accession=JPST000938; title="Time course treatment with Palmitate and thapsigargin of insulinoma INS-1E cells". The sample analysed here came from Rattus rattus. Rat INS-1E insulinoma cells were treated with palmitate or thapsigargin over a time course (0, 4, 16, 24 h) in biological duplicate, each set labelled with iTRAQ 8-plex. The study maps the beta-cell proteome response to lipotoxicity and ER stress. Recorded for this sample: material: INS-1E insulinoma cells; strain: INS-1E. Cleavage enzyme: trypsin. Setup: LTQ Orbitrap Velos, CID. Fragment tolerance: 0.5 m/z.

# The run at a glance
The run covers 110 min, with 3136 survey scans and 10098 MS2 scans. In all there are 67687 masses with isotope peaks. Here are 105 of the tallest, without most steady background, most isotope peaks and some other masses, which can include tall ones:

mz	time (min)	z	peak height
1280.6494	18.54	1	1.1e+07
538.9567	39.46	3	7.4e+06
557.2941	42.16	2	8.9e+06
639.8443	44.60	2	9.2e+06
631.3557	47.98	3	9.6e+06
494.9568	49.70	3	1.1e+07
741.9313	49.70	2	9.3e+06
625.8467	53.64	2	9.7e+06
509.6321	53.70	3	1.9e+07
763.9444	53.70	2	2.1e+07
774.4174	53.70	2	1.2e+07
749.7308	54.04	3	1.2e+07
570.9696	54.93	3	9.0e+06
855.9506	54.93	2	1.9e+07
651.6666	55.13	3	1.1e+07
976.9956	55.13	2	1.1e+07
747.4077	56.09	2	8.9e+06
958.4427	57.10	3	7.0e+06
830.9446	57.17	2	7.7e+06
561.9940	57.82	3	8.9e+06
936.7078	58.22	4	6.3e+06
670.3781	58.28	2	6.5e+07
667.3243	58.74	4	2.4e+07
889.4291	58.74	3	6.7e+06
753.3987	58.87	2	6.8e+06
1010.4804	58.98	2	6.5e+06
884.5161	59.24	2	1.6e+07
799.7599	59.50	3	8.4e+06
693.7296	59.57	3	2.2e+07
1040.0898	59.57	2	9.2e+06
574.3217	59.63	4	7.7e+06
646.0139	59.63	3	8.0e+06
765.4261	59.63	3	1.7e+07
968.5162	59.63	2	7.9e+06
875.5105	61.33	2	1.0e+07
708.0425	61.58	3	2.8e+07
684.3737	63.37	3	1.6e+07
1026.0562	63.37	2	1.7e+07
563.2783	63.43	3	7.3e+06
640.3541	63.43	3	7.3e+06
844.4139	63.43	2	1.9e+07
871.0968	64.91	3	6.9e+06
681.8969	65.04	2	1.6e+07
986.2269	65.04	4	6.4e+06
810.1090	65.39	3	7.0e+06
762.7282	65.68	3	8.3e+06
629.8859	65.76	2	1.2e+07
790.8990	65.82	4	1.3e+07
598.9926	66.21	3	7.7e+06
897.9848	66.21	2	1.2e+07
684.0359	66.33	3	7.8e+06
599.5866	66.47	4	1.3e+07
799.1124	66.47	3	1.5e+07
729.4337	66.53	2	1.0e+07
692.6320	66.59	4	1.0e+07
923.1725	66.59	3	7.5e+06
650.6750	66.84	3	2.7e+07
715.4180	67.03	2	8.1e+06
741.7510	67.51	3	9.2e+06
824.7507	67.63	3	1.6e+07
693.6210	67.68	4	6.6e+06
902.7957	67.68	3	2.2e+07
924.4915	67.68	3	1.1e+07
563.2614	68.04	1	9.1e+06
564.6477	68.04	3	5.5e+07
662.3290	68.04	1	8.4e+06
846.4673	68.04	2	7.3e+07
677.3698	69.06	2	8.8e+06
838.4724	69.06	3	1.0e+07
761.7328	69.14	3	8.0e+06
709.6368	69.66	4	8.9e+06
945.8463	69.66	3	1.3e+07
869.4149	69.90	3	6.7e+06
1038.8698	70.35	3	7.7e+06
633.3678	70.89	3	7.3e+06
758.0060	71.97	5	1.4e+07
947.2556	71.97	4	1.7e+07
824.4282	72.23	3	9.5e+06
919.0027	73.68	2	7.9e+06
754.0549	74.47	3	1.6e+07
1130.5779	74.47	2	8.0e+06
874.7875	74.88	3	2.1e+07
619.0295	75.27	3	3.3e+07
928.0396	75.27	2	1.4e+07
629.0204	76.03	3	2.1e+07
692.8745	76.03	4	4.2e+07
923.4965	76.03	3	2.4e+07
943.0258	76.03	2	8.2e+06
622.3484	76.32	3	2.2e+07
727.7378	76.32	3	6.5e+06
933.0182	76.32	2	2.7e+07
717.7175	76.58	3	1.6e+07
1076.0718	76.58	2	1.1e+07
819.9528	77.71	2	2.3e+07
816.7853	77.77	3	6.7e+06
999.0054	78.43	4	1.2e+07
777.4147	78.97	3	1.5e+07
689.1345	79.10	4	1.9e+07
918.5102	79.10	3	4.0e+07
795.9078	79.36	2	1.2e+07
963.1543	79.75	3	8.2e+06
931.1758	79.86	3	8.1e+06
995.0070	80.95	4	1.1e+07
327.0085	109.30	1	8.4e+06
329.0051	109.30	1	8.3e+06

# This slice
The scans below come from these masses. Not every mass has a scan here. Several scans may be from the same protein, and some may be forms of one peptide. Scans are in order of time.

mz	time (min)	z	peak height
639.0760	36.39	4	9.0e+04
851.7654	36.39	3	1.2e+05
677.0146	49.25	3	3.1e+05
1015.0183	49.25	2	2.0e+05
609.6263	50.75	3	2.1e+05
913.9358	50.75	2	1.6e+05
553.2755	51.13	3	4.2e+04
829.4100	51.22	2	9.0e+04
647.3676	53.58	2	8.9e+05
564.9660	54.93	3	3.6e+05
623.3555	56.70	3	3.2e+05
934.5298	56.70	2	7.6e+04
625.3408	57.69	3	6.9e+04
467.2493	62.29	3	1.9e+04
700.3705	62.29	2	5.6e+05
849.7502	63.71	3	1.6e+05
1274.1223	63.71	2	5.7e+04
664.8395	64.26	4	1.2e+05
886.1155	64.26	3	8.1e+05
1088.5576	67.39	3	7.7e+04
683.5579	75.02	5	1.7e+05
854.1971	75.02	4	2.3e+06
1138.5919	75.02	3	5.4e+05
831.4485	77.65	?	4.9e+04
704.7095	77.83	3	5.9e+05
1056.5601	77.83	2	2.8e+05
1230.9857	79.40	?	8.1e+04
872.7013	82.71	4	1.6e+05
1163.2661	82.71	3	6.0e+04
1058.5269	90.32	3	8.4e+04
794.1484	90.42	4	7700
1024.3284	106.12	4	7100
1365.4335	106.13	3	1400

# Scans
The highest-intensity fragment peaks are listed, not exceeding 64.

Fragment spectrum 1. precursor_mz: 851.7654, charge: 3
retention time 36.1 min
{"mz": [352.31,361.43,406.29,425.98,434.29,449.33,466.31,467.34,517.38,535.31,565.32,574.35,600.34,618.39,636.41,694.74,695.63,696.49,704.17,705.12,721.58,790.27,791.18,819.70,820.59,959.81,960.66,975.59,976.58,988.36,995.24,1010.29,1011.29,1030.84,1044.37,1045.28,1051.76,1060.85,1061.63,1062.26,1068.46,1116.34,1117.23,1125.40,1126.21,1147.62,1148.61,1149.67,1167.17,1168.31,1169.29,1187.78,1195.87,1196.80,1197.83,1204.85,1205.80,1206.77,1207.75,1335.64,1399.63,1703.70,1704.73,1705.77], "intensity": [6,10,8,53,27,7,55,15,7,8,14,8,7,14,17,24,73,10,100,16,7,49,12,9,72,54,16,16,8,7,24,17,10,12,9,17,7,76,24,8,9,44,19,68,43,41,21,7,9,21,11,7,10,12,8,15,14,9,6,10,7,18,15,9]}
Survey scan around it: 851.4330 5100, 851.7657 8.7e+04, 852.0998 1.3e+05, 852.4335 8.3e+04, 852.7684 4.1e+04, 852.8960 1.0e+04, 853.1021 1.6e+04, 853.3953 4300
Putative IDs:
1) [iTRAQ8plex]-ETTPLEGDQQQGDERVPPPR (probable, 90%)
Source protein: Y box binding protein 2 (Ybx2, D4A3P0, Rattus norvegicus)
Assignments: y4 466.31; y5 565.32; y6 721.58; y6 2+ 361.43; y7 2+ 425.98; y12 2+ 704.17; y14 2+ 790.27; y17 2+ 959.81; y18 2+ 1010.29; y19 2+ 1060.85; b1 434.29; b2 535.31; b3 636.41; b6 975.59; b8 1147.62; b8 2+ 574.35; b13 1703.70; b15 2+ 995.24; b16 2+ 1044.37; y3-NH3 352.31; y4-NH3 449.33; y19-H2O 2+ 1051.76; b2-H2O 517.38; b3-H2O 618.39; a1 406.29; y4 M+1 467.34; b6 M+1 976.58; b8 M+1 1148.61; b13 M+1 1704.73

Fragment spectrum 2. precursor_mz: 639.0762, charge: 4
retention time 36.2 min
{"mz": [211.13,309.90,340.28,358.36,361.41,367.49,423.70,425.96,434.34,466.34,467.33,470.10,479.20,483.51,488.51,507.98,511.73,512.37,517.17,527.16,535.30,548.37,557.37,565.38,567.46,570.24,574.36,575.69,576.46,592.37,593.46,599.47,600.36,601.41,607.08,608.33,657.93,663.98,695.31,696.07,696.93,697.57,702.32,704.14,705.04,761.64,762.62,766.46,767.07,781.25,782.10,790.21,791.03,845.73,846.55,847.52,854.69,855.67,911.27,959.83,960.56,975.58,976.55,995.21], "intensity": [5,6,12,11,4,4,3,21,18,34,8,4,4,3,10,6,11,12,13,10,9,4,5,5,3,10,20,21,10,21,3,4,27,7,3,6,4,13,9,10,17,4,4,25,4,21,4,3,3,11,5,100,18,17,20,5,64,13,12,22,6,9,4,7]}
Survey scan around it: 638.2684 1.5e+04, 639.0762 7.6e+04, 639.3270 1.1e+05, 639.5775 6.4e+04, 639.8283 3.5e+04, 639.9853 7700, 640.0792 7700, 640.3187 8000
The same neutral mass as scan 1, at another charge and at about the same time. Shared peaks include that scan's b15 2+, y4, y5, y6 2+, y7 2+, y12 2+, y14 2+ and y17 2+.
Putative IDs:
1) [iTRAQ8plex]-ETTPLEGDQQQGDERVPPPR (confident, 99%)
Source protein: Y box binding protein 2 (Ybx2, D4A3P0, Rattus norvegicus)
Assignments: y4 466.34; y5 565.38; y6 2+ 361.41; y7 2+ 425.96; y10 2+ 575.69; y12 2+ 704.14; y13 2+ 761.64; y14 2+ 790.21; y14 3+ 527.16; y15 2+ 854.69; y15 3+ 570.24; y16 2+ 911.27; y17 2+ 959.83; b1 434.34; b2 535.30; b5 846.55; b6 975.58; b11 2+ 766.46; b15 2+ 995.21; y5-NH3 548.37; a3 608.33; y4 M+1 467.33; b5 M+1 847.52; b6 M+1 976.55

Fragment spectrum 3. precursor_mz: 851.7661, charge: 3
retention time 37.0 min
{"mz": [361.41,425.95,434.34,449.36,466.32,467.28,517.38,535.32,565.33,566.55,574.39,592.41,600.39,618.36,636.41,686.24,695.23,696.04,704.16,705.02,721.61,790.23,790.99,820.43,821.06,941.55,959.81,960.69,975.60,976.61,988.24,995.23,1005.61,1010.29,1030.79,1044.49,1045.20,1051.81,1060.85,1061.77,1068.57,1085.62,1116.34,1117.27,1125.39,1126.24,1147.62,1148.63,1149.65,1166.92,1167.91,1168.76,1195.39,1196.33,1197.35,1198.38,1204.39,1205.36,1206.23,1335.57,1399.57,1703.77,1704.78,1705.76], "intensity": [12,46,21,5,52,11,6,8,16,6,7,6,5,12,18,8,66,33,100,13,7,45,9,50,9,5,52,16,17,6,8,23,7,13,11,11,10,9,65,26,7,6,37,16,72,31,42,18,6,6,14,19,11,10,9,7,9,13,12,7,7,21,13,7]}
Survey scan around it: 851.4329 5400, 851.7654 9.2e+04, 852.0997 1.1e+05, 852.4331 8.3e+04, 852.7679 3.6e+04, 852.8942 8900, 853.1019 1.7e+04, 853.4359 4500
The same neutral mass as scan 2, at another charge. Shared peaks include that scan's b15 2+, y4, y5, y6 2+, y7 2+, y12 2+, y14 2+ and y17 2+.
Putative IDs:
1) [iTRAQ8plex]-ETTPLEGDQQQGDERVPPPR (probable, 90%)
Source protein: Y box binding protein 2 (Ybx2, D4A3P0, Rattus norvegicus)
Assignments: y4 466.32; y5 565.33; y6 721.61; y6 2+ 361.41; y7 2+ 425.95; y12 2+ 704.16; y14 2+ 790.23; y17 2+ 959.81; y18 2+ 1010.29; y19 2+ 1060.85; b1 434.34; b2 535.32; b3 636.41; b6 975.60; b8 1147.62; b8 2+ 574.39; b13 1703.77; b15 2+ 995.23; b16 2+ 1044.49; y4-NH3 449.36; y9-NH3 1005.61; b2-H2O 517.38; b3-H2O 618.36; y4 M+1 467.28; b6 M+1 976.61; b8 M+1 1148.63; b13 M+1 1704.78

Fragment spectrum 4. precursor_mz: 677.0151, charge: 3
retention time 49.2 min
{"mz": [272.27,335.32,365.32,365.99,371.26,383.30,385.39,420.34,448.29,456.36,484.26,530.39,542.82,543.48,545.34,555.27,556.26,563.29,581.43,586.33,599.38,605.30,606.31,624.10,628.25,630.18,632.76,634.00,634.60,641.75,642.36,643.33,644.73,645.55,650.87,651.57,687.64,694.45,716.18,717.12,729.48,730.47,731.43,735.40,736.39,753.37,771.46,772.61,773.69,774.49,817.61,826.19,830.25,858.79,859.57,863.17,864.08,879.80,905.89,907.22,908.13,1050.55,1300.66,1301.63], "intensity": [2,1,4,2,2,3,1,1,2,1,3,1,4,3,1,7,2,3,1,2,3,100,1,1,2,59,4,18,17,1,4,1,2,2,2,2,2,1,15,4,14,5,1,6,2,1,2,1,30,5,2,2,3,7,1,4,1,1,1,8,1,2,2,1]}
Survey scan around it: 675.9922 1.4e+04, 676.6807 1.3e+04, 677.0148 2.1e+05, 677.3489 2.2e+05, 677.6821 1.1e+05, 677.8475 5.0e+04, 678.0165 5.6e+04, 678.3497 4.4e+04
Putative IDs:
1) [Acetyl]-SSPGIDGDPK[iTRAQ8plex]PSC[Carbamidomethyl]LPR (confident, 99%)
Source protein: F-box/LRR-repeat protein 16 (Fbxl16, Q5MJ12, Rattus norvegicus)
Assignments: y2 272.27; y6 729.48; y6 2+ 365.32; y8 2+ 630.18; y10 2+ 716.18; y11 2+ 773.69; y12 2+ 830.25; y13 2+ 858.79; y14 2+ 907.22; y14 3+ 605.30; y15 3+ 634.00; b5 484.26; b6 599.38; y6 M+1 730.47

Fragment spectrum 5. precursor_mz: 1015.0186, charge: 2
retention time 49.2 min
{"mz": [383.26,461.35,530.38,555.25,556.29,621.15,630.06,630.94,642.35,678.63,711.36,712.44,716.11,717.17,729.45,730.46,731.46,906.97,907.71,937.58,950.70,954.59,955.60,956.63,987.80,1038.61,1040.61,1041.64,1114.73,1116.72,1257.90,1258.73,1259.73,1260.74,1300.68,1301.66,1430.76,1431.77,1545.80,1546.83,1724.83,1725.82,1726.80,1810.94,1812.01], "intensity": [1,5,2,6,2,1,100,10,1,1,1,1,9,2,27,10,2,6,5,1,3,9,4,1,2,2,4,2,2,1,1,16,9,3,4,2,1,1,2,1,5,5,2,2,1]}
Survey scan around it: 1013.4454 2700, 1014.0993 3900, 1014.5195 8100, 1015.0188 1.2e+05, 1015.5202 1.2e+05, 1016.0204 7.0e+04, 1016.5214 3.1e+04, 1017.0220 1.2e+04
The same neutral mass as scan 4, at another charge and at about the same time. The peaks in common include that scan's y6, y8 2+, y10 2+ and y14 2+.
Putative IDs:
1) [Acetyl]-SSPGIDGDPK[iTRAQ8plex]PSC[Carbamidomethyl]LPR (probable, 90%)
Source protein: F-box/LRR-repeat protein 16 (Fbxl16, Q5MJ12, Rattus norvegicus)
Assignments: y6 729.45; y8 1258.73; y8 2+ 630.06; y10 2+ 716.11; y11 1545.80; y14 2+ 906.97; y15 2+ 950.70; b10 1300.68; y6 M+1 730.46; y8 M+1 1259.73; b10 M+1 1301.66; y11 M+1 1546.83

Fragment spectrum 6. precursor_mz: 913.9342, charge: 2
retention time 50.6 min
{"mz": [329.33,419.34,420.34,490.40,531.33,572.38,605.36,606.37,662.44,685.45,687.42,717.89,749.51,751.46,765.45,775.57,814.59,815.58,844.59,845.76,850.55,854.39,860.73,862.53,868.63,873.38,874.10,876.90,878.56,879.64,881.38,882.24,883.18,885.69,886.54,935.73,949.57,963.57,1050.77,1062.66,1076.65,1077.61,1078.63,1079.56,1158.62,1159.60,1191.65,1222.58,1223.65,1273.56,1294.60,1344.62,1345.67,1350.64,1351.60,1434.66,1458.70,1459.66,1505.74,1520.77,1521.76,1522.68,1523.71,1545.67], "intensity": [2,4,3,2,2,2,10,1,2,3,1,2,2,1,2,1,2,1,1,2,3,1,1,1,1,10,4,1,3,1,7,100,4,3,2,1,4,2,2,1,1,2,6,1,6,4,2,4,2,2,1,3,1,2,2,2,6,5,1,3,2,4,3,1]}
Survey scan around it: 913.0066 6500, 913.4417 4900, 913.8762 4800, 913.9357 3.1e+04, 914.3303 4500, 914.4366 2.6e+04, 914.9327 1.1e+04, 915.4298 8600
Putative IDs:
1) [iTRAQ8plex]-NADC[Carbamidomethyl]LAELNEAM[Oxidation]R (probable, 90%)
Source protein: Interferon regulatory factor 2 binding protein 1 (Irf2bp1, D4AAZ8, Rattus norvegicus)
Assignments: y6 749.51; y10 1222.58; b1 419.34; b2 490.40; b3 605.36; b7 1078.63; b8 1191.65; a5 850.55; b3 M+1 606.37; b7 M+1 1079.56; y10 M+1 1223.65

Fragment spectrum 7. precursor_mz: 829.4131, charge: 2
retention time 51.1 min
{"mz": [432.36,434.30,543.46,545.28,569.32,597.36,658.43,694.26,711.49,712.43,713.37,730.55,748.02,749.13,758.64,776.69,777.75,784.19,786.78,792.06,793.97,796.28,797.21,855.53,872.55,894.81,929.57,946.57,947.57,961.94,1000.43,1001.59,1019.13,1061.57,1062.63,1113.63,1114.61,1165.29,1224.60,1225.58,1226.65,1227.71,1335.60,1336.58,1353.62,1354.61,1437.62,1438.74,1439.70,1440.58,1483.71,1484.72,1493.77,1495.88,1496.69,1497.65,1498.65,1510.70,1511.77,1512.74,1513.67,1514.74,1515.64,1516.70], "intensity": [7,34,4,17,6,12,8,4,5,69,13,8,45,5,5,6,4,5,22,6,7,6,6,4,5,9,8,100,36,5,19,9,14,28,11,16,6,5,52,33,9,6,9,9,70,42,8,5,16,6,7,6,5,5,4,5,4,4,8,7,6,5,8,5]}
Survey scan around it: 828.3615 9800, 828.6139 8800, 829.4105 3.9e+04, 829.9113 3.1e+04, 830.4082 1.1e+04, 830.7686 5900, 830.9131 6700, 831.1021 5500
Putative IDs:
1) [iTRAQ8plex]-EYDC[Carbamidomethyl]QILQER (confident, 99%)
Source protein: Janus kinase and microtubule interacting protein 2 (Jakmip2, A0A0G2JT21, Rattus norvegicus)
Assignments: y3 432.36; y4 545.28; y5 658.43; y7 946.57; y8 1061.57; y9 1224.60; b1 434.30; b2 597.36; b3 712.43; b4 872.55; b5 1000.43; b6 1113.63; b7 1226.65; b9 1483.71; y7-NH3 929.57; b3-H2O 694.26; b8-H2O 1336.58; a2 569.32; b3 M+1 713.37; y7 M+1 947.57; b5 M+1 1001.59; y8 M+1 1062.63; b6 M+1 1114.61; y9 M+1 1225.58; b7 M+1 1227.71; b9 M+1 1484.72

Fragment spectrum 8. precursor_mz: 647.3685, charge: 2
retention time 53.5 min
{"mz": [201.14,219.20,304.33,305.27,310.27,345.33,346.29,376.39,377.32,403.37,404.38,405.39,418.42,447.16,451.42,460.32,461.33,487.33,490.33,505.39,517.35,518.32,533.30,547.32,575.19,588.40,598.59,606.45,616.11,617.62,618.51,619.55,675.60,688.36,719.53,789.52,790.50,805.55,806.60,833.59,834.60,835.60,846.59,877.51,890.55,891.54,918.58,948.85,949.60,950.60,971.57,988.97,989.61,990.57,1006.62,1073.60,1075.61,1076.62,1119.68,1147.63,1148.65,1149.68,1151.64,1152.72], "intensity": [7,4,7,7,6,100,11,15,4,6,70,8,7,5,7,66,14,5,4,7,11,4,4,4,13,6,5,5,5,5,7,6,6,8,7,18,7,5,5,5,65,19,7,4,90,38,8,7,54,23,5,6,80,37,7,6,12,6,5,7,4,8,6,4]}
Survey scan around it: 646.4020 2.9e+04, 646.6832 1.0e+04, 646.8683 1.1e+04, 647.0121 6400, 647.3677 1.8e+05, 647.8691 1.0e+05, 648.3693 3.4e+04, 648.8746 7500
Putative IDs:
1) [iTRAQ8plex]-VTTLDN[Deamidated]GLR (confident, 99%)
Source protein: Mitochondrial-processing peptidase subunit alpha (Pmpca, P20069, Rattus norvegicus)
Assignments: y3 345.33; y4 460.32; y5 575.19; y6 688.36; y7 789.52; y8 890.55; b1 404.38; b2 505.39; b3 606.45; b4 719.53; b5 834.60; b6 949.60; b7 1006.62; b8 1119.68; b2-H2O 487.33; b3-H2O 588.40; b7-NH3 989.61; a1 376.39; a5 806.60; b1 M+1 405.39; y4 M+1 461.33; y7 M+1 790.50; b5 M+1 835.60; y8 M+1 891.54; b6 M+1 950.60; b7-NH3 M+1 990.57

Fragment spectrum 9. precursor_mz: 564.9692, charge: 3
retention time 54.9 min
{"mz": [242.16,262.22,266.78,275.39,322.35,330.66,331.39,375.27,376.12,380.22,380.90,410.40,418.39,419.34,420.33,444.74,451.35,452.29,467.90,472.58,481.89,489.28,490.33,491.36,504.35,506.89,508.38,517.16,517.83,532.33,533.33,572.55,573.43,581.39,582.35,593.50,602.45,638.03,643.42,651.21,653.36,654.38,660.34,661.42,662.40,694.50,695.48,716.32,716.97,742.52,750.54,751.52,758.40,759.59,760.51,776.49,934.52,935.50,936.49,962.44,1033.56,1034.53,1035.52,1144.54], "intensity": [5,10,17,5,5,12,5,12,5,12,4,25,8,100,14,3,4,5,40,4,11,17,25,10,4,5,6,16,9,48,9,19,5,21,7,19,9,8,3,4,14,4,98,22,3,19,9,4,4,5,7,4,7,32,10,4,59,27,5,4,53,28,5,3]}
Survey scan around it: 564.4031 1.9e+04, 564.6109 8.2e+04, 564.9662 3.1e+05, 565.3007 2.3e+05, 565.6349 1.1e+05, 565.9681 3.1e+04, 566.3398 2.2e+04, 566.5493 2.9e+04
Putative IDs:
1) [iTRAQ8plex]-NIQVDS[Dehydrated]PYDISR (likely, 70%)
2) [iTRAQ8plex]-NIQVD[Dehydrated]SPYDISR (unlikely, 20%)
Source protein: Dolichyl-diphosphooligosaccharide--protein glycosyltransferase subunit 1 (Rpn1, P07153, Rattus norvegicus)
Assignments for the leading candidate: y2 262.22; y3 375.27; y4 490.33; y5 653.36; y6 750.54; y7 2+ 410.40; y8 934.52; y8 2+ 467.90; y9 1033.56; y9 2+ 517.16; y10 2+ 581.39; y11 2+ 638.03; b1 419.34; b2 532.33; b2 2+ 266.78; b4 759.59; b8 2+ 602.45; y9-H2O 2+ 508.38; y10-NH3 1144.54; y10-H2O 2+ 572.55; b3-NH3 643.42; b4-NH3 742.52; b8-H2O 2+ 593.50; a2 504.35; b1 M+1 420.33; y4 M+1 491.36; b2 M+1 533.33; y5 M+1 654.38; y6 M+1 751.52; b4 M+1 760.51; y8 M+1 935.50; y9 M+1 1034.53

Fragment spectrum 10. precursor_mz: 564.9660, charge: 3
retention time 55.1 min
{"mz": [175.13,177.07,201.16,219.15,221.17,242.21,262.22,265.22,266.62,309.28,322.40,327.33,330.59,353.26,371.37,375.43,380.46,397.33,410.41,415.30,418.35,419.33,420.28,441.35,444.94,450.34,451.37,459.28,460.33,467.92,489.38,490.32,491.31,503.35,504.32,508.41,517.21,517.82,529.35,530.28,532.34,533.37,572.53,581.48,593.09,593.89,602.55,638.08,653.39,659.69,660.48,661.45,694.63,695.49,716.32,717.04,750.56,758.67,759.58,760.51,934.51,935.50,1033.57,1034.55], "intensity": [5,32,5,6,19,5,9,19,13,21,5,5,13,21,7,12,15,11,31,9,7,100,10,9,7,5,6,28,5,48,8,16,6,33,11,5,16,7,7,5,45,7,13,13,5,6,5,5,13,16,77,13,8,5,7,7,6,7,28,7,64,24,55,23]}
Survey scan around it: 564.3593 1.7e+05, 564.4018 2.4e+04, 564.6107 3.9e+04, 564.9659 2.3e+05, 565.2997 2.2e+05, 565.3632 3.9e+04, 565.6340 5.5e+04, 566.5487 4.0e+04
Putative IDs:
1) [iTRAQ8plex]-NIQVDS[Dehydrated]PYDISR (likely, 65%)
2) [iTRAQ8plex]-NIQVD[Dehydrated]SPYDISR (unlikely, 25%)
Source protein: Dolichyl-diphosphooligosaccharide--protein glycosyltransferase subunit 1 (Rpn1, P07153, Rattus norvegicus)
Assignments for the leading candidate: y1 175.13; y2 262.22; y3 375.43; y4 490.32; y5 653.39; y5 2+ 327.33; y6 750.56; y7 2+ 410.41; y8 934.51; y8 2+ 467.92; y9 1033.57; y9 2+ 517.21; y10 2+ 581.48; y11 2+ 638.08; b1 419.33; b2 532.34; b3 660.48; b4 759.58; b4 2+ 380.46; b8 2+ 602.55; y9-H2O 2+ 508.41; y10-H2O 2+ 572.53; b1 M+1 420.28; y4 M+1 491.31; b2 M+1 533.37; b3 M+1 661.45; b4 M+1 760.51; y8 M+1 935.50; y9 M+1 1034.55

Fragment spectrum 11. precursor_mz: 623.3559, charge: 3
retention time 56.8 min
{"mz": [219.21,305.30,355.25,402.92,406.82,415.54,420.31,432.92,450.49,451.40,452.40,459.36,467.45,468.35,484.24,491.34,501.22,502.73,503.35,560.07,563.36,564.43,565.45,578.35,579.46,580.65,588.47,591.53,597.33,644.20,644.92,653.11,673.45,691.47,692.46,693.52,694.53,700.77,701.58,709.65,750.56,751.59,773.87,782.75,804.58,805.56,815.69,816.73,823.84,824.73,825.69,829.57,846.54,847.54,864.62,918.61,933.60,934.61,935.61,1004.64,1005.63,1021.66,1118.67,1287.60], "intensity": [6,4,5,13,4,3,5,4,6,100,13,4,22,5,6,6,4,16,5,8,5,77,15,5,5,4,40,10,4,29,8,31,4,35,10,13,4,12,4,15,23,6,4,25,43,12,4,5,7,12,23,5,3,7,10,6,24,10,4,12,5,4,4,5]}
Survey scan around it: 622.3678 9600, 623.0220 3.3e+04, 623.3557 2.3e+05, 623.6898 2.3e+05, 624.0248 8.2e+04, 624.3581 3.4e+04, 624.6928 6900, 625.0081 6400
Putative IDs:
1) [iTRAQ8plex]-DASLIEANGELK[iTRAQ8plex] (confident, 99%)
Source protein: Transcription factor (Tfdp1, A0A0G2JXN0, Rattus norvegicus)
Assignments: y1 451.40; y2 564.43; y3 693.52; y4 750.56; y5 864.62; y5 2+ 432.92; b1 420.31; b2 491.34; b3 578.35; b4 691.47; b5 804.58; b5 2+ 402.92; b6 933.60; b6 2+ 467.45; b7 1004.64; b7 2+ 502.73; b8 1118.67; b8 2+ 560.07; b9 2+ 588.47; b10 2+ 653.11; b11 2+ 709.65; y5-H2O 846.54; y5-NH3 847.54; y6-NH3 918.61; b4-H2O 673.45; b10-H2O 2+ 644.20; y1 M+1 452.40; y2 M+1 565.45; b4 M+1 692.46; y3 M+1 694.53; y4 M+1 751.59; b5 M+1 805.56; b6 M+1 934.61; b7 M+1 1005.63

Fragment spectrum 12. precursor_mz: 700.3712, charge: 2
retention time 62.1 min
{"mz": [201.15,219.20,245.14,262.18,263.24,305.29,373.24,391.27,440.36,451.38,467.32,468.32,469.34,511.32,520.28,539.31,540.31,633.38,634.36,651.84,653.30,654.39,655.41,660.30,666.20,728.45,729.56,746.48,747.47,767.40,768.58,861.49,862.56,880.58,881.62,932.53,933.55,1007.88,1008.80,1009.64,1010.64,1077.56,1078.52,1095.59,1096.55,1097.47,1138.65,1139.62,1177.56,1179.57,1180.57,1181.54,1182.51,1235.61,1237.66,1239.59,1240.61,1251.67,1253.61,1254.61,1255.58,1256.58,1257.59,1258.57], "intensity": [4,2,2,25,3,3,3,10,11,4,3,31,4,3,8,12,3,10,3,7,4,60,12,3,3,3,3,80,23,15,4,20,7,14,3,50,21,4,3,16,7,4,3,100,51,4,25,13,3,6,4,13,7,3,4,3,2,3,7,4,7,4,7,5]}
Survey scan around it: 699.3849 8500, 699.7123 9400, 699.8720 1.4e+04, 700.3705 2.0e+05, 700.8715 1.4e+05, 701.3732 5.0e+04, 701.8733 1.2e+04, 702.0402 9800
Putative IDs:
1) [iTRAQ8plex]-YADLLEESR (confident, 99%)
Source protein: Taxilin gamma (Txlng, A0A0G2QC39, Rattus norvegicus)
Assignments: y2 262.18; y3 391.27; y4 520.28; y5 633.38; y6 746.48; y7 861.49; y8 932.53; b1 468.32; b2 539.31; b3 654.39; b4 767.40; b5 880.58; b6 1009.64; b7 1138.65; y2-NH3 245.14; y3-H2O 373.24; y6-H2O 728.45; a1 440.36; a2 511.32; b1 M+1 469.34; b2 M+1 540.31; y5 M+1 634.36; b3 M+1 655.41; y6 M+1 747.47; b4 M+1 768.58; b5 M+1 881.62; y8 M+1 933.55; b6 M+1 1010.64; b7 M+1 1139.62

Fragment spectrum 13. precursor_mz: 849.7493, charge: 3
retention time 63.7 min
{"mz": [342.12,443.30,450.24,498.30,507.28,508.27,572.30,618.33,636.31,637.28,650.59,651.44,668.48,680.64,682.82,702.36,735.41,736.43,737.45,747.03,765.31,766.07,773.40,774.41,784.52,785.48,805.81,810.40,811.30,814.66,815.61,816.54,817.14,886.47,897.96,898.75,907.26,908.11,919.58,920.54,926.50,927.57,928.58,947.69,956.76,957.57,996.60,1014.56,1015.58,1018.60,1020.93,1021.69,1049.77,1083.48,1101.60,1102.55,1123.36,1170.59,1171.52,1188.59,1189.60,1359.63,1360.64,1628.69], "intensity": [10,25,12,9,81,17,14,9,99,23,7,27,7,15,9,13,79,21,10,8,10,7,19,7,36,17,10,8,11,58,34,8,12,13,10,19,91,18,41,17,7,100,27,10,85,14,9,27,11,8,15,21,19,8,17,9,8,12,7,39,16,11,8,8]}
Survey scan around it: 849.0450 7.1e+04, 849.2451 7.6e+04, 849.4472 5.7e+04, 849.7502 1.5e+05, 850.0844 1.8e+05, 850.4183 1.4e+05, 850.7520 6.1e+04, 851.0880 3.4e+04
Putative IDs:
1) [iTRAQ8plex]-SC[Carbamidomethyl]VYISSSPDEVALVEGM[Oxidation]QR (confident, 99%)
Source protein: Phospholipid-transporting ATPase (Atp11a, D4A7K5, Rattus norvegicus)
Assignments: y3 450.24; y4 507.28; y5 636.31; y6 735.41; y8 919.58; y9 1018.60; y12 1359.63; y12 2+ 680.64; y15 2+ 811.30; b3 651.44; b5 927.57; b6 1014.56; b7 1101.60; b8 1188.59; b11 2+ 765.31; b12 1628.69; b14 2+ 907.26; b15 2+ 956.76; b16 2+ 1020.93; b17 2+ 1049.77; b18 2+ 1123.36; y5-H2O 618.33; b6-H2O 996.60; b7-H2O 1083.48; b8-H2O 1170.59; b14-H2O 2+ 897.96; b15-H2O 2+ 947.69; y4 M+1 508.27; y5 M+1 637.28; y6 M+1 736.43; y8 M+1 920.54; b5 M+1 928.58; b6 M+1 1015.58; b7 M+1 1102.55; b8-H2O M+1 1171.52; b8 M+1 1189.60; y12 M+1 1360.64

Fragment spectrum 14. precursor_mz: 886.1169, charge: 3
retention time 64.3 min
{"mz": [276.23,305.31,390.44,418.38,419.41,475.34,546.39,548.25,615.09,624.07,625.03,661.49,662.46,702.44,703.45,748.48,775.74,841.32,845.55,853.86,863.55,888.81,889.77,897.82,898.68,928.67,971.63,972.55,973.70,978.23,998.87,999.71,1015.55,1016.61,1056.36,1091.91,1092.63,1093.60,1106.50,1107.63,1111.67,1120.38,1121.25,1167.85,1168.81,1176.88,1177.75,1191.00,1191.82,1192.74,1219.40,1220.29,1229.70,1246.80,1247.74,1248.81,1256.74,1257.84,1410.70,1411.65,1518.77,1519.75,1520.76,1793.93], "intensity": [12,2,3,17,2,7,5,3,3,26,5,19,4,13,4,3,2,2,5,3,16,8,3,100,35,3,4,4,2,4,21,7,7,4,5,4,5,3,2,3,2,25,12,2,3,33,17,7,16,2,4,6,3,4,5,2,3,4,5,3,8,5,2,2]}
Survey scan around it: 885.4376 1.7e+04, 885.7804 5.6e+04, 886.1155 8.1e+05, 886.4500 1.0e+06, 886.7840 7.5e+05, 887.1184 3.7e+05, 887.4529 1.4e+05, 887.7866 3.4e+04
Putative IDs:
1) [iTRAQ8plex]-LGADSDPFSTDTLSSRPLSETR (probable, 90%)
Source protein: Ankyrin repeat and IBR domain-containing protein 1 (Ankib1, D4A731, Rattus norvegicus)
Assignments: y2 276.23; y6 702.44; y11 1246.80; y11 2+ 624.07; y14 2+ 775.74; y16 1793.93; y16 2+ 897.82; y18 2+ 998.87; y21 2+ 1120.38; b1 418.38; b2 475.34; b3 546.39; b4 661.49; b5 748.48; b6 863.55; b8 1107.63; b11 1410.70; b16 2+ 978.23; y9-NH3 1015.55; y11-NH3 1229.70; b6-H2O 845.55; a1 390.44; y16-H2O 2+ or y16-NH3 2+ 888.81; b1 M+1 419.41; b4 M+1 662.46; y6 M+1 703.45; y9-NH3 M+1 1016.61; b11 M+1 1411.65

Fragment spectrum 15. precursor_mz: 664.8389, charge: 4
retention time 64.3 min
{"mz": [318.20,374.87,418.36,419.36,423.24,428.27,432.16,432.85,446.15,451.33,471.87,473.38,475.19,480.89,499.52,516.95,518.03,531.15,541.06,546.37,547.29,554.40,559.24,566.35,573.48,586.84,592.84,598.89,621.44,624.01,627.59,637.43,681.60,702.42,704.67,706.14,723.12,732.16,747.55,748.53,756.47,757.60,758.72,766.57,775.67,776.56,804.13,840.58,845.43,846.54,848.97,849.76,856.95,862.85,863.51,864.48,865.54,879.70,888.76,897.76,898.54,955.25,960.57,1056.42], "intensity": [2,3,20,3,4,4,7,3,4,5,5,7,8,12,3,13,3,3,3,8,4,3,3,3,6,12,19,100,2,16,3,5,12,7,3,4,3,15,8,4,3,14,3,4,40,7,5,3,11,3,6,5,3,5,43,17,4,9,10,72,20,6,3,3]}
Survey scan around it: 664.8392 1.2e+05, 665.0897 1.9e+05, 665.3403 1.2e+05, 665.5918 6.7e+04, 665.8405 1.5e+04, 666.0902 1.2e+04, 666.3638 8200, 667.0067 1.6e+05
The same neutral mass as scan 14, at another charge and at about the same time. The peaks in common include that scan's b1, b3, b6, y6, y11 2+, y14 2+ and y16 2+.
Putative IDs:
1) [iTRAQ8plex]-LGADSDPFSTDTLSSRPLSETR (confident, 99%)
Source protein: Ankyrin repeat and IBR domain-containing protein 1 (Ankib1, D4A731, Rattus norvegicus)
Assignments: y6 702.42; y9 2+ 516.95; y11 2+ 624.01; y12 2+ 681.60; y13 2+ 732.16; y14 2+ 775.67; y15 2+ 848.97; y16 2+ 897.76; y16 3+ 598.89; b1 418.36; b3 546.37; b6 863.51; b7 960.57; b7 2+ 480.89; b6-H2O 845.43; y4-NH3 or b2 475.19; b1 M+1 419.36; b6-H2O M+1 846.54; b6 M+1 864.48

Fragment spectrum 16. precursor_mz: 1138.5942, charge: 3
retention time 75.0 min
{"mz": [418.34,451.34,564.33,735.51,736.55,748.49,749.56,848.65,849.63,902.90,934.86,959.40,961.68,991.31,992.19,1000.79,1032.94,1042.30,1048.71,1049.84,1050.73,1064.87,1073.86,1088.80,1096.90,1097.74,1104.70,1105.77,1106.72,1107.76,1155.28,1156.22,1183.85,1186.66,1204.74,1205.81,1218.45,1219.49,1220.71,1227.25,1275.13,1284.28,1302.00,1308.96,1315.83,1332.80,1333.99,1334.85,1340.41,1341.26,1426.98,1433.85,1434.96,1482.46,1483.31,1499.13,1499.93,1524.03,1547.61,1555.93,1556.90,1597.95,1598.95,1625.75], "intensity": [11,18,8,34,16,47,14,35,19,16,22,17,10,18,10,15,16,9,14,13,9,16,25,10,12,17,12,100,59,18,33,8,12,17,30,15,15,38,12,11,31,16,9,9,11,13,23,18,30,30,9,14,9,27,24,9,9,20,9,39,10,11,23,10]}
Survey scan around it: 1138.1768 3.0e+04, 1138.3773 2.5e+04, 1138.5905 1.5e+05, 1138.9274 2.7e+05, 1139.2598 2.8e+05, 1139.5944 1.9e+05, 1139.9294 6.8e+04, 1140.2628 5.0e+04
Putative IDs:
1) [iTRAQ8plex]-ITNDAREDEM[Oxidation]EENLTQVGSILGNLK[iTRAQ8plex] (confident, 99%)
Source protein: Synaptosomal-associated protein 23 (Snap23, O70377, Rattus norvegicus)
Assignments: y1 451.34; y2 564.33; y4 735.51; y5 848.65; y6 961.68; y7 1048.71; y8 1105.77; y9 1204.74; y10 1332.80; y11 1433.85; y21 2+ 1333.99; y24 2+ 1499.13; b1 418.34; b4 748.49; b7 1104.70; b14 2+ 991.31; b17 2+ 1155.28; b18 2+ 1183.85; b19 2+ 1227.25; b21 2+ 1340.41; b24 2+ 1482.46; y10-NH3 1315.83; y4 M+1 736.55; b4 M+1 749.56; y5 M+1 849.63; y8 M+1 1106.72; y9 M+1 1205.81; y11 M+1 1434.96

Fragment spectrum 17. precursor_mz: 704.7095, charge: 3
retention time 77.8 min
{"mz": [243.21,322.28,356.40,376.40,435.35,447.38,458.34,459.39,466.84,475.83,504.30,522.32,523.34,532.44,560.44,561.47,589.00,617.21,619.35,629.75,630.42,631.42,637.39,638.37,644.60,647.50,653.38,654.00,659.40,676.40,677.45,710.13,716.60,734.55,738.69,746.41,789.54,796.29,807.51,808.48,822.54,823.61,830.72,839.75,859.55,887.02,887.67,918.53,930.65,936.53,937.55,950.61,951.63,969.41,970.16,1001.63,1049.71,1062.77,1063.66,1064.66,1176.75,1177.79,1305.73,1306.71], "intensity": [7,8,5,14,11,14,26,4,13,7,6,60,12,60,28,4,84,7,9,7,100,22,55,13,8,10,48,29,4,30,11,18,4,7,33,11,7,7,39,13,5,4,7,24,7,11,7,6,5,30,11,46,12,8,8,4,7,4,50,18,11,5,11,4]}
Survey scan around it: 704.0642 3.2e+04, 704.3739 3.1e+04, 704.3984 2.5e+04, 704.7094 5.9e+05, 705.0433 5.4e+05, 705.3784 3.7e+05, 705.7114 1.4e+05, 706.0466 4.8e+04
Putative IDs:
1) [iTRAQ8plex]-AALSSSELLELGDSLM[Oxidation]R (confident, 99%)
Source protein: Ankyrin repeat and IBR domain-containing protein 1 (Ankib1, D4A731, Rattus norvegicus)
Assignments: y2 322.28; y3 435.35; y4 522.32; y5 637.39; y7 807.51; y8 936.53; y9 1049.71; b1 376.40; b2 447.38; b3 560.44; b4 647.50; b5 734.55; b7 950.61; b7 2+ 475.83; b8 1063.66; b9 1176.75; b9 2+ 589.00; b10 1305.73; b10 2+ 653.38; b11 2+ 710.13; b12 2+ 738.69; b13 2+ 796.29; b14 2+ 839.75; b16 2+ 969.41; y4-H2O 504.30; y5-H2O 619.35; y6-H2O 676.40; y7-H2O 789.54; y8-H2O 918.53; b5-H2O 716.60; b10-H2O 2+ 644.60; b14-H2O 2+ 830.72; b15-H2O 2+ 887.02; a3 or b8 2+ 532.44; y4 M+1 523.34; b3 M+1 561.47; y5 M+1 638.37; y6-H2O M+1 677.45; y7 M+1 808.48; y8 M+1 937.55; b7 M+1 951.63; b8 M+1 1064.66; b9 M+1 1177.79; b10 M+1 1306.71

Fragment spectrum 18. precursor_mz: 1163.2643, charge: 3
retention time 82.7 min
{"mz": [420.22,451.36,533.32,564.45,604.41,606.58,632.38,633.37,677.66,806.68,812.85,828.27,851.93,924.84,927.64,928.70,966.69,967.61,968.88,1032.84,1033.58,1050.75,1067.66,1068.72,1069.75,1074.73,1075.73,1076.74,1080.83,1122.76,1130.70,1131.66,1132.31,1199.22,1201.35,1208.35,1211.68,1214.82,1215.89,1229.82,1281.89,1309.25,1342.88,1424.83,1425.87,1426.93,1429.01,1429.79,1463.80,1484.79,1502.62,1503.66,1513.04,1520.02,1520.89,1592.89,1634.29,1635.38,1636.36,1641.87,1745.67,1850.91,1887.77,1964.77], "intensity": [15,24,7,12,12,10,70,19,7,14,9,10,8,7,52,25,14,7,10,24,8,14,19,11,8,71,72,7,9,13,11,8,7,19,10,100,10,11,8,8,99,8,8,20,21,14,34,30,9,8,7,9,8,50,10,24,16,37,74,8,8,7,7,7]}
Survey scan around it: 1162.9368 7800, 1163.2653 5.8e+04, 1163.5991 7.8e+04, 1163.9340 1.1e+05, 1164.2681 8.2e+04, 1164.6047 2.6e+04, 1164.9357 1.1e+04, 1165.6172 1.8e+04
Putative IDs:
1) [iTRAQ8plex]-DLVPVVFPGPVSQEGC[Carbamidomethyl]C[Carbamidomethyl]QFTC[Carbamidomethyl]ELLK[iTRAQ8plex] (confident, 99%)
Source protein: MAD2L1 binding protein (Mad2l1bp, A6JIT6, Rattus norvegicus)
Assignments: y1 451.36; y2 564.45; y3 677.66; y4 806.68; y5 966.69; y6 1067.66; y7 1214.82; y8 1342.88; y12 2+ 924.84; y14 2+ 1032.84; y16 2+ 1130.70; y22 2+ 1429.01; b1 420.22; b2 533.32; b3 632.38; b6 927.64; b7 1074.73; b11 1424.83; y9-H2O 1484.79; a3 604.41; b3 M+1 633.37; b6 M+1 928.70; y5 M+1 967.61; y6 M+1 1068.72; y7 M+1 1215.89; b11 M+1 1425.87

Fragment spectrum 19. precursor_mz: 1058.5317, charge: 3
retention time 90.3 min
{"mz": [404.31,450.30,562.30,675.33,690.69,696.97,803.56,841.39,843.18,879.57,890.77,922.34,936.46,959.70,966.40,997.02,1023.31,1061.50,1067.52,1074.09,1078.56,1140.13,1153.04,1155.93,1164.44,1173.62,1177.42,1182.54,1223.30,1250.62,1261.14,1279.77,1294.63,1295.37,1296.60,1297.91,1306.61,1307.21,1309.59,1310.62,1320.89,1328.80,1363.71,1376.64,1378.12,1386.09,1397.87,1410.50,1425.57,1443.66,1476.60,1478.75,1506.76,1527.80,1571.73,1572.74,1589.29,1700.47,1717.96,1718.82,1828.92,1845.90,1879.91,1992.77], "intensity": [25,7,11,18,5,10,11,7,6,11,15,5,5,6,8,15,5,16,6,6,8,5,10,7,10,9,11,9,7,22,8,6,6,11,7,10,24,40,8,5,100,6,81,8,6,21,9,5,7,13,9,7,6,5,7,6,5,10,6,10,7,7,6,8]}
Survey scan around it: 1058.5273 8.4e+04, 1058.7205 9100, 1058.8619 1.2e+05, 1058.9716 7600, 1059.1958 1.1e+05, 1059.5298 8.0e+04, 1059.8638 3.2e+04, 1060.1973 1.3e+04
Putative IDs:
1) [iTRAQ8plex]-VPSGGQELTSEFNEVLESYQLLC[Carbamidomethyl]NR (probable, 90%)
Source protein: Utrophin (Utrn, G3V7L1, Rattus norvegicus)
Assignments: y4 562.30; y5 675.33; y6 803.56; y7 966.40; y9 1182.54; y24 2+ 1386.09; b1 404.31; b7 959.70; b9 1173.62; b14 2+ 890.77; b17 2+ 1061.50; b21 2+ 1306.61; b23 2+ 1443.66; y12-NH3 1506.76; b21-H2O 2+ 1297.91; y24-H2O 2+ or y11-H2O 1376.64

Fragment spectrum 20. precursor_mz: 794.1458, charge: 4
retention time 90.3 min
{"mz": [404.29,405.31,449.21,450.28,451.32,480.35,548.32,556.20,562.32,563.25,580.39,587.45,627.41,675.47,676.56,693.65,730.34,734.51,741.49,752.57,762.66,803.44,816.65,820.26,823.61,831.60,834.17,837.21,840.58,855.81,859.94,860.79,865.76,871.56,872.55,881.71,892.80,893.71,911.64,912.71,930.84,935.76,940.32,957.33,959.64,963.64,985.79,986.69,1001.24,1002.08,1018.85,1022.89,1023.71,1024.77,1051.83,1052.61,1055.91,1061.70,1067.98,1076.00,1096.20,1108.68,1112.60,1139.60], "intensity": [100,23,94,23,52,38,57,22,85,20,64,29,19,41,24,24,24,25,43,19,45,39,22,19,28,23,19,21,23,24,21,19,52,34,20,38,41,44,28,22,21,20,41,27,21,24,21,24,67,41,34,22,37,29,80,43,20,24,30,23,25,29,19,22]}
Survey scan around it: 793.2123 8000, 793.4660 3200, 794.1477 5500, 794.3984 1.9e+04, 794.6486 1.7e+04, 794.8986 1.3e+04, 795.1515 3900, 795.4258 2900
The same neutral mass as scan 19, at another charge and at about the same time. Recurring here: scan 19's b1, b7, y4, y5 and y6.
Putative IDs:
1) [iTRAQ8plex]-VPSGGQELTSEFNEVLESYQLLC[Carbamidomethyl]NR (probable, 90%)
Source protein: Utrophin (Utrn, G3V7L1, Rattus norvegicus)
Assignments: y3 449.21; y4 562.32; y5 675.47; y6 803.44; y12 2+ 762.66; y14 2+ 892.80; y16 2+ 1001.24; y17 2+ 1051.83; b1 404.29; b7 959.64; b15 2+ 940.32; b4-H2O 627.41; b1 M+1 405.31; y3 M+1 450.28; y4 M+1 563.25

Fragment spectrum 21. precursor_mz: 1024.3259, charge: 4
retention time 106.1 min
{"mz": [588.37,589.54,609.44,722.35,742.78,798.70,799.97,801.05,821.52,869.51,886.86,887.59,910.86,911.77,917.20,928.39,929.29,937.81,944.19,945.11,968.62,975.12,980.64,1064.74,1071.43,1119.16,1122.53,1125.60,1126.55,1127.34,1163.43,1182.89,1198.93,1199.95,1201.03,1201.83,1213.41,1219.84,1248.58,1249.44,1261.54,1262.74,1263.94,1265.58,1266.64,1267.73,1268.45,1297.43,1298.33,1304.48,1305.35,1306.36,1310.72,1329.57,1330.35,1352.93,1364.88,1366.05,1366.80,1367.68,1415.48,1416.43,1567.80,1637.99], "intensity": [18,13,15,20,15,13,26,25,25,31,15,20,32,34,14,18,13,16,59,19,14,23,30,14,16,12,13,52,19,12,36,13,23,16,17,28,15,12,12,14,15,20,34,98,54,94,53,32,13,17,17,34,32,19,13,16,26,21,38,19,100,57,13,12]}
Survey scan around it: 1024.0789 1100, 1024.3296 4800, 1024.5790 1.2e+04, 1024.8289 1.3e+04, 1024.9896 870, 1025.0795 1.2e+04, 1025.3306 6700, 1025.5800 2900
Putative IDs:
1) [iTRAQ8plex]-LGLPLLSPEFLLTGVLK[iTRAQ8plex]QEATPEAFVLSNLEM[Oxidation] (probable, 90%)
Source protein: Mediator of DNA damage checkpoint protein 1 (Mdc1, Q5U2M8, Rattus norvegicus)
Assignments: y5 609.44; y6 722.35; y7 821.52; y8 968.62; y11 1265.58; y12 1366.80; y19 2+ 1198.93; y20 2+ 1249.44; b3 588.37; b5 798.70; b6 911.77; b17 2+ 1201.03; b19 2+ 1329.57; b20 2+ 1364.88; b21 2+ 1415.48; y11 M+1 1266.64; y12 M+1 1367.68

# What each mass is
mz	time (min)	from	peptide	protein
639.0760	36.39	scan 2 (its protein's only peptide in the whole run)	[iTRAQ8plex]-ETTPLEGDQQQGDERVPPPR	Ybx2 (rests on one peptide)
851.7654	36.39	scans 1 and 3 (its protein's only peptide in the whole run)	[iTRAQ8plex]-ETTPLEGDQQQGDERVPPPR	Ybx2 (rests on one peptide)
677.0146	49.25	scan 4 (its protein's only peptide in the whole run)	[Acetyl]-SSPGIDGDPK[iTRAQ8plex]PSC[Carbamidomethyl]LPR	Fbxl16 (rests on one peptide)
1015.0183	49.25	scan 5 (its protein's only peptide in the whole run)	[Acetyl]-SSPGIDGDPK[iTRAQ8plex]PSC[Carbamidomethyl]LPR	Fbxl16 (rests on one peptide)
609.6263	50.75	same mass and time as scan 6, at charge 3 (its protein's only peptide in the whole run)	[iTRAQ8plex]-NADC[Carbamidomethyl]LAELNEAM[Oxidation]R	Irf2bp1 (rests on one peptide)
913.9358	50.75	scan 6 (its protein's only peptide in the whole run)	[iTRAQ8plex]-NADC[Carbamidomethyl]LAELNEAM[Oxidation]R	Irf2bp1 (rests on one peptide)
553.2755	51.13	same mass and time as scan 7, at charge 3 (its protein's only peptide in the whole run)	[iTRAQ8plex]-EYDC[Carbamidomethyl]QILQER	Jakmip2 (rests on one peptide)
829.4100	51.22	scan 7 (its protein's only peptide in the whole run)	[iTRAQ8plex]-EYDC[Carbamidomethyl]QILQER	Jakmip2 (rests on one peptide)
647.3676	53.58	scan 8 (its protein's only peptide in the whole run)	[iTRAQ8plex]-VTTLDN[Deamidated]GLR	Pmpca (rests on one peptide)
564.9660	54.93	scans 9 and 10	[iTRAQ8plex]-NIQVDS[Dehydrated]PYDISR (site uncertain)	Rpn1
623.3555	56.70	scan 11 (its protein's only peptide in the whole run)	[iTRAQ8plex]-DASLIEANGELK[iTRAQ8plex]	Tfdp1 (rests on one peptide)
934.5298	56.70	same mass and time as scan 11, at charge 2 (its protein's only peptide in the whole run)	[iTRAQ8plex]-DASLIEANGELK[iTRAQ8plex]	Tfdp1 (rests on one peptide)
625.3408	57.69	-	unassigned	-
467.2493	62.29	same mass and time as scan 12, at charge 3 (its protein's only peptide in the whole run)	[iTRAQ8plex]-YADLLEESR	Txlng (rests on one peptide)
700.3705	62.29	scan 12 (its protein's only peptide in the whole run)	[iTRAQ8plex]-YADLLEESR	Txlng (rests on one peptide)
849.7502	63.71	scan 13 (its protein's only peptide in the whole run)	[iTRAQ8plex]-SC[Carbamidomethyl]VYISSSPDEVALVEGM[Oxidation]QR	Atp11a (rests on one peptide)
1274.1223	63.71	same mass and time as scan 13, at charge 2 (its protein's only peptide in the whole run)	[iTRAQ8plex]-SC[Carbamidomethyl]VYISSSPDEVALVEGM[Oxidation]QR	Atp11a (rests on one peptide)
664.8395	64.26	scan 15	[iTRAQ8plex]-LGADSDPFSTDTLSSRPLSETR	Ankib1
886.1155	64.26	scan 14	[iTRAQ8plex]-LGADSDPFSTDTLSSRPLSETR	Ankib1
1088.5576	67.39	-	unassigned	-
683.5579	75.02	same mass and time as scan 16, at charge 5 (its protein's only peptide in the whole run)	[iTRAQ8plex]-ITNDAREDEM[Oxidation]EENLTQVGSILGNLK[iTRAQ8plex]	Snap23 (rests on one peptide)
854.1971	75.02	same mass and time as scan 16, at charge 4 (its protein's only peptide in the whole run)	[iTRAQ8plex]-ITNDAREDEM[Oxidation]EENLTQVGSILGNLK[iTRAQ8plex]	Snap23 (rests on one peptide)
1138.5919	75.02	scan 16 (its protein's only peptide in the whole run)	[iTRAQ8plex]-ITNDAREDEM[Oxidation]EENLTQVGSILGNLK[iTRAQ8plex]	Snap23 (rests on one peptide)
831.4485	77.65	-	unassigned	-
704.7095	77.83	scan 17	[iTRAQ8plex]-AALSSSELLELGDSLM[Oxidation]R	Ankib1
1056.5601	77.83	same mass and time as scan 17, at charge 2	[iTRAQ8plex]-AALSSSELLELGDSLM[Oxidation]R	Ankib1
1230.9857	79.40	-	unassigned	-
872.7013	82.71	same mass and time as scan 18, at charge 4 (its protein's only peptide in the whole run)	[iTRAQ8plex]-DLVPVVFPGPVSQEGC[Carbamidomethyl]C[Carbamidomethyl]QFTC[Carbamidomethyl]ELLK[iTRAQ8plex]	Mad2l1bp (rests on one peptide)
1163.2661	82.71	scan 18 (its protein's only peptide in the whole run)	[iTRAQ8plex]-DLVPVVFPGPVSQEGC[Carbamidomethyl]C[Carbamidomethyl]QFTC[Carbamidomethyl]ELLK[iTRAQ8plex]	Mad2l1bp (rests on one peptide)
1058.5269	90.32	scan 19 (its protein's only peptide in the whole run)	[iTRAQ8plex]-VPSGGQELTSEFNEVLESYQLLC[Carbamidomethyl]NR	Utrn (rests on one peptide)
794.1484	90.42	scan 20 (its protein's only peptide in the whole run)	[iTRAQ8plex]-VPSGGQELTSEFNEVLESYQLLC[Carbamidomethyl]NR	Utrn (rests on one peptide)
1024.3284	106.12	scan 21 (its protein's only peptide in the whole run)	[iTRAQ8plex]-LGLPLLSPEFLLTGVLK[iTRAQ8plex]QEATPEAFVLSNLEM[Oxidation]	Mdc1 (rests on one peptide)
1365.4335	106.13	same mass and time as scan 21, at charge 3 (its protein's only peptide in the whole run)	[iTRAQ8plex]-LGLPLLSPEFLLTGVLK[iTRAQ8plex]QEATPEAFVLSNLEM[Oxidation]	Mdc1 (rests on one peptide)

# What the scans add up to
- Scans 14, 15 and 17: 2 peptides of Ankyrin repeat and IBR domain-containing protein 1 (Ankib1, D4A731, Rattus norvegicus). These scans cover residues 909-947 of its 1091 residues.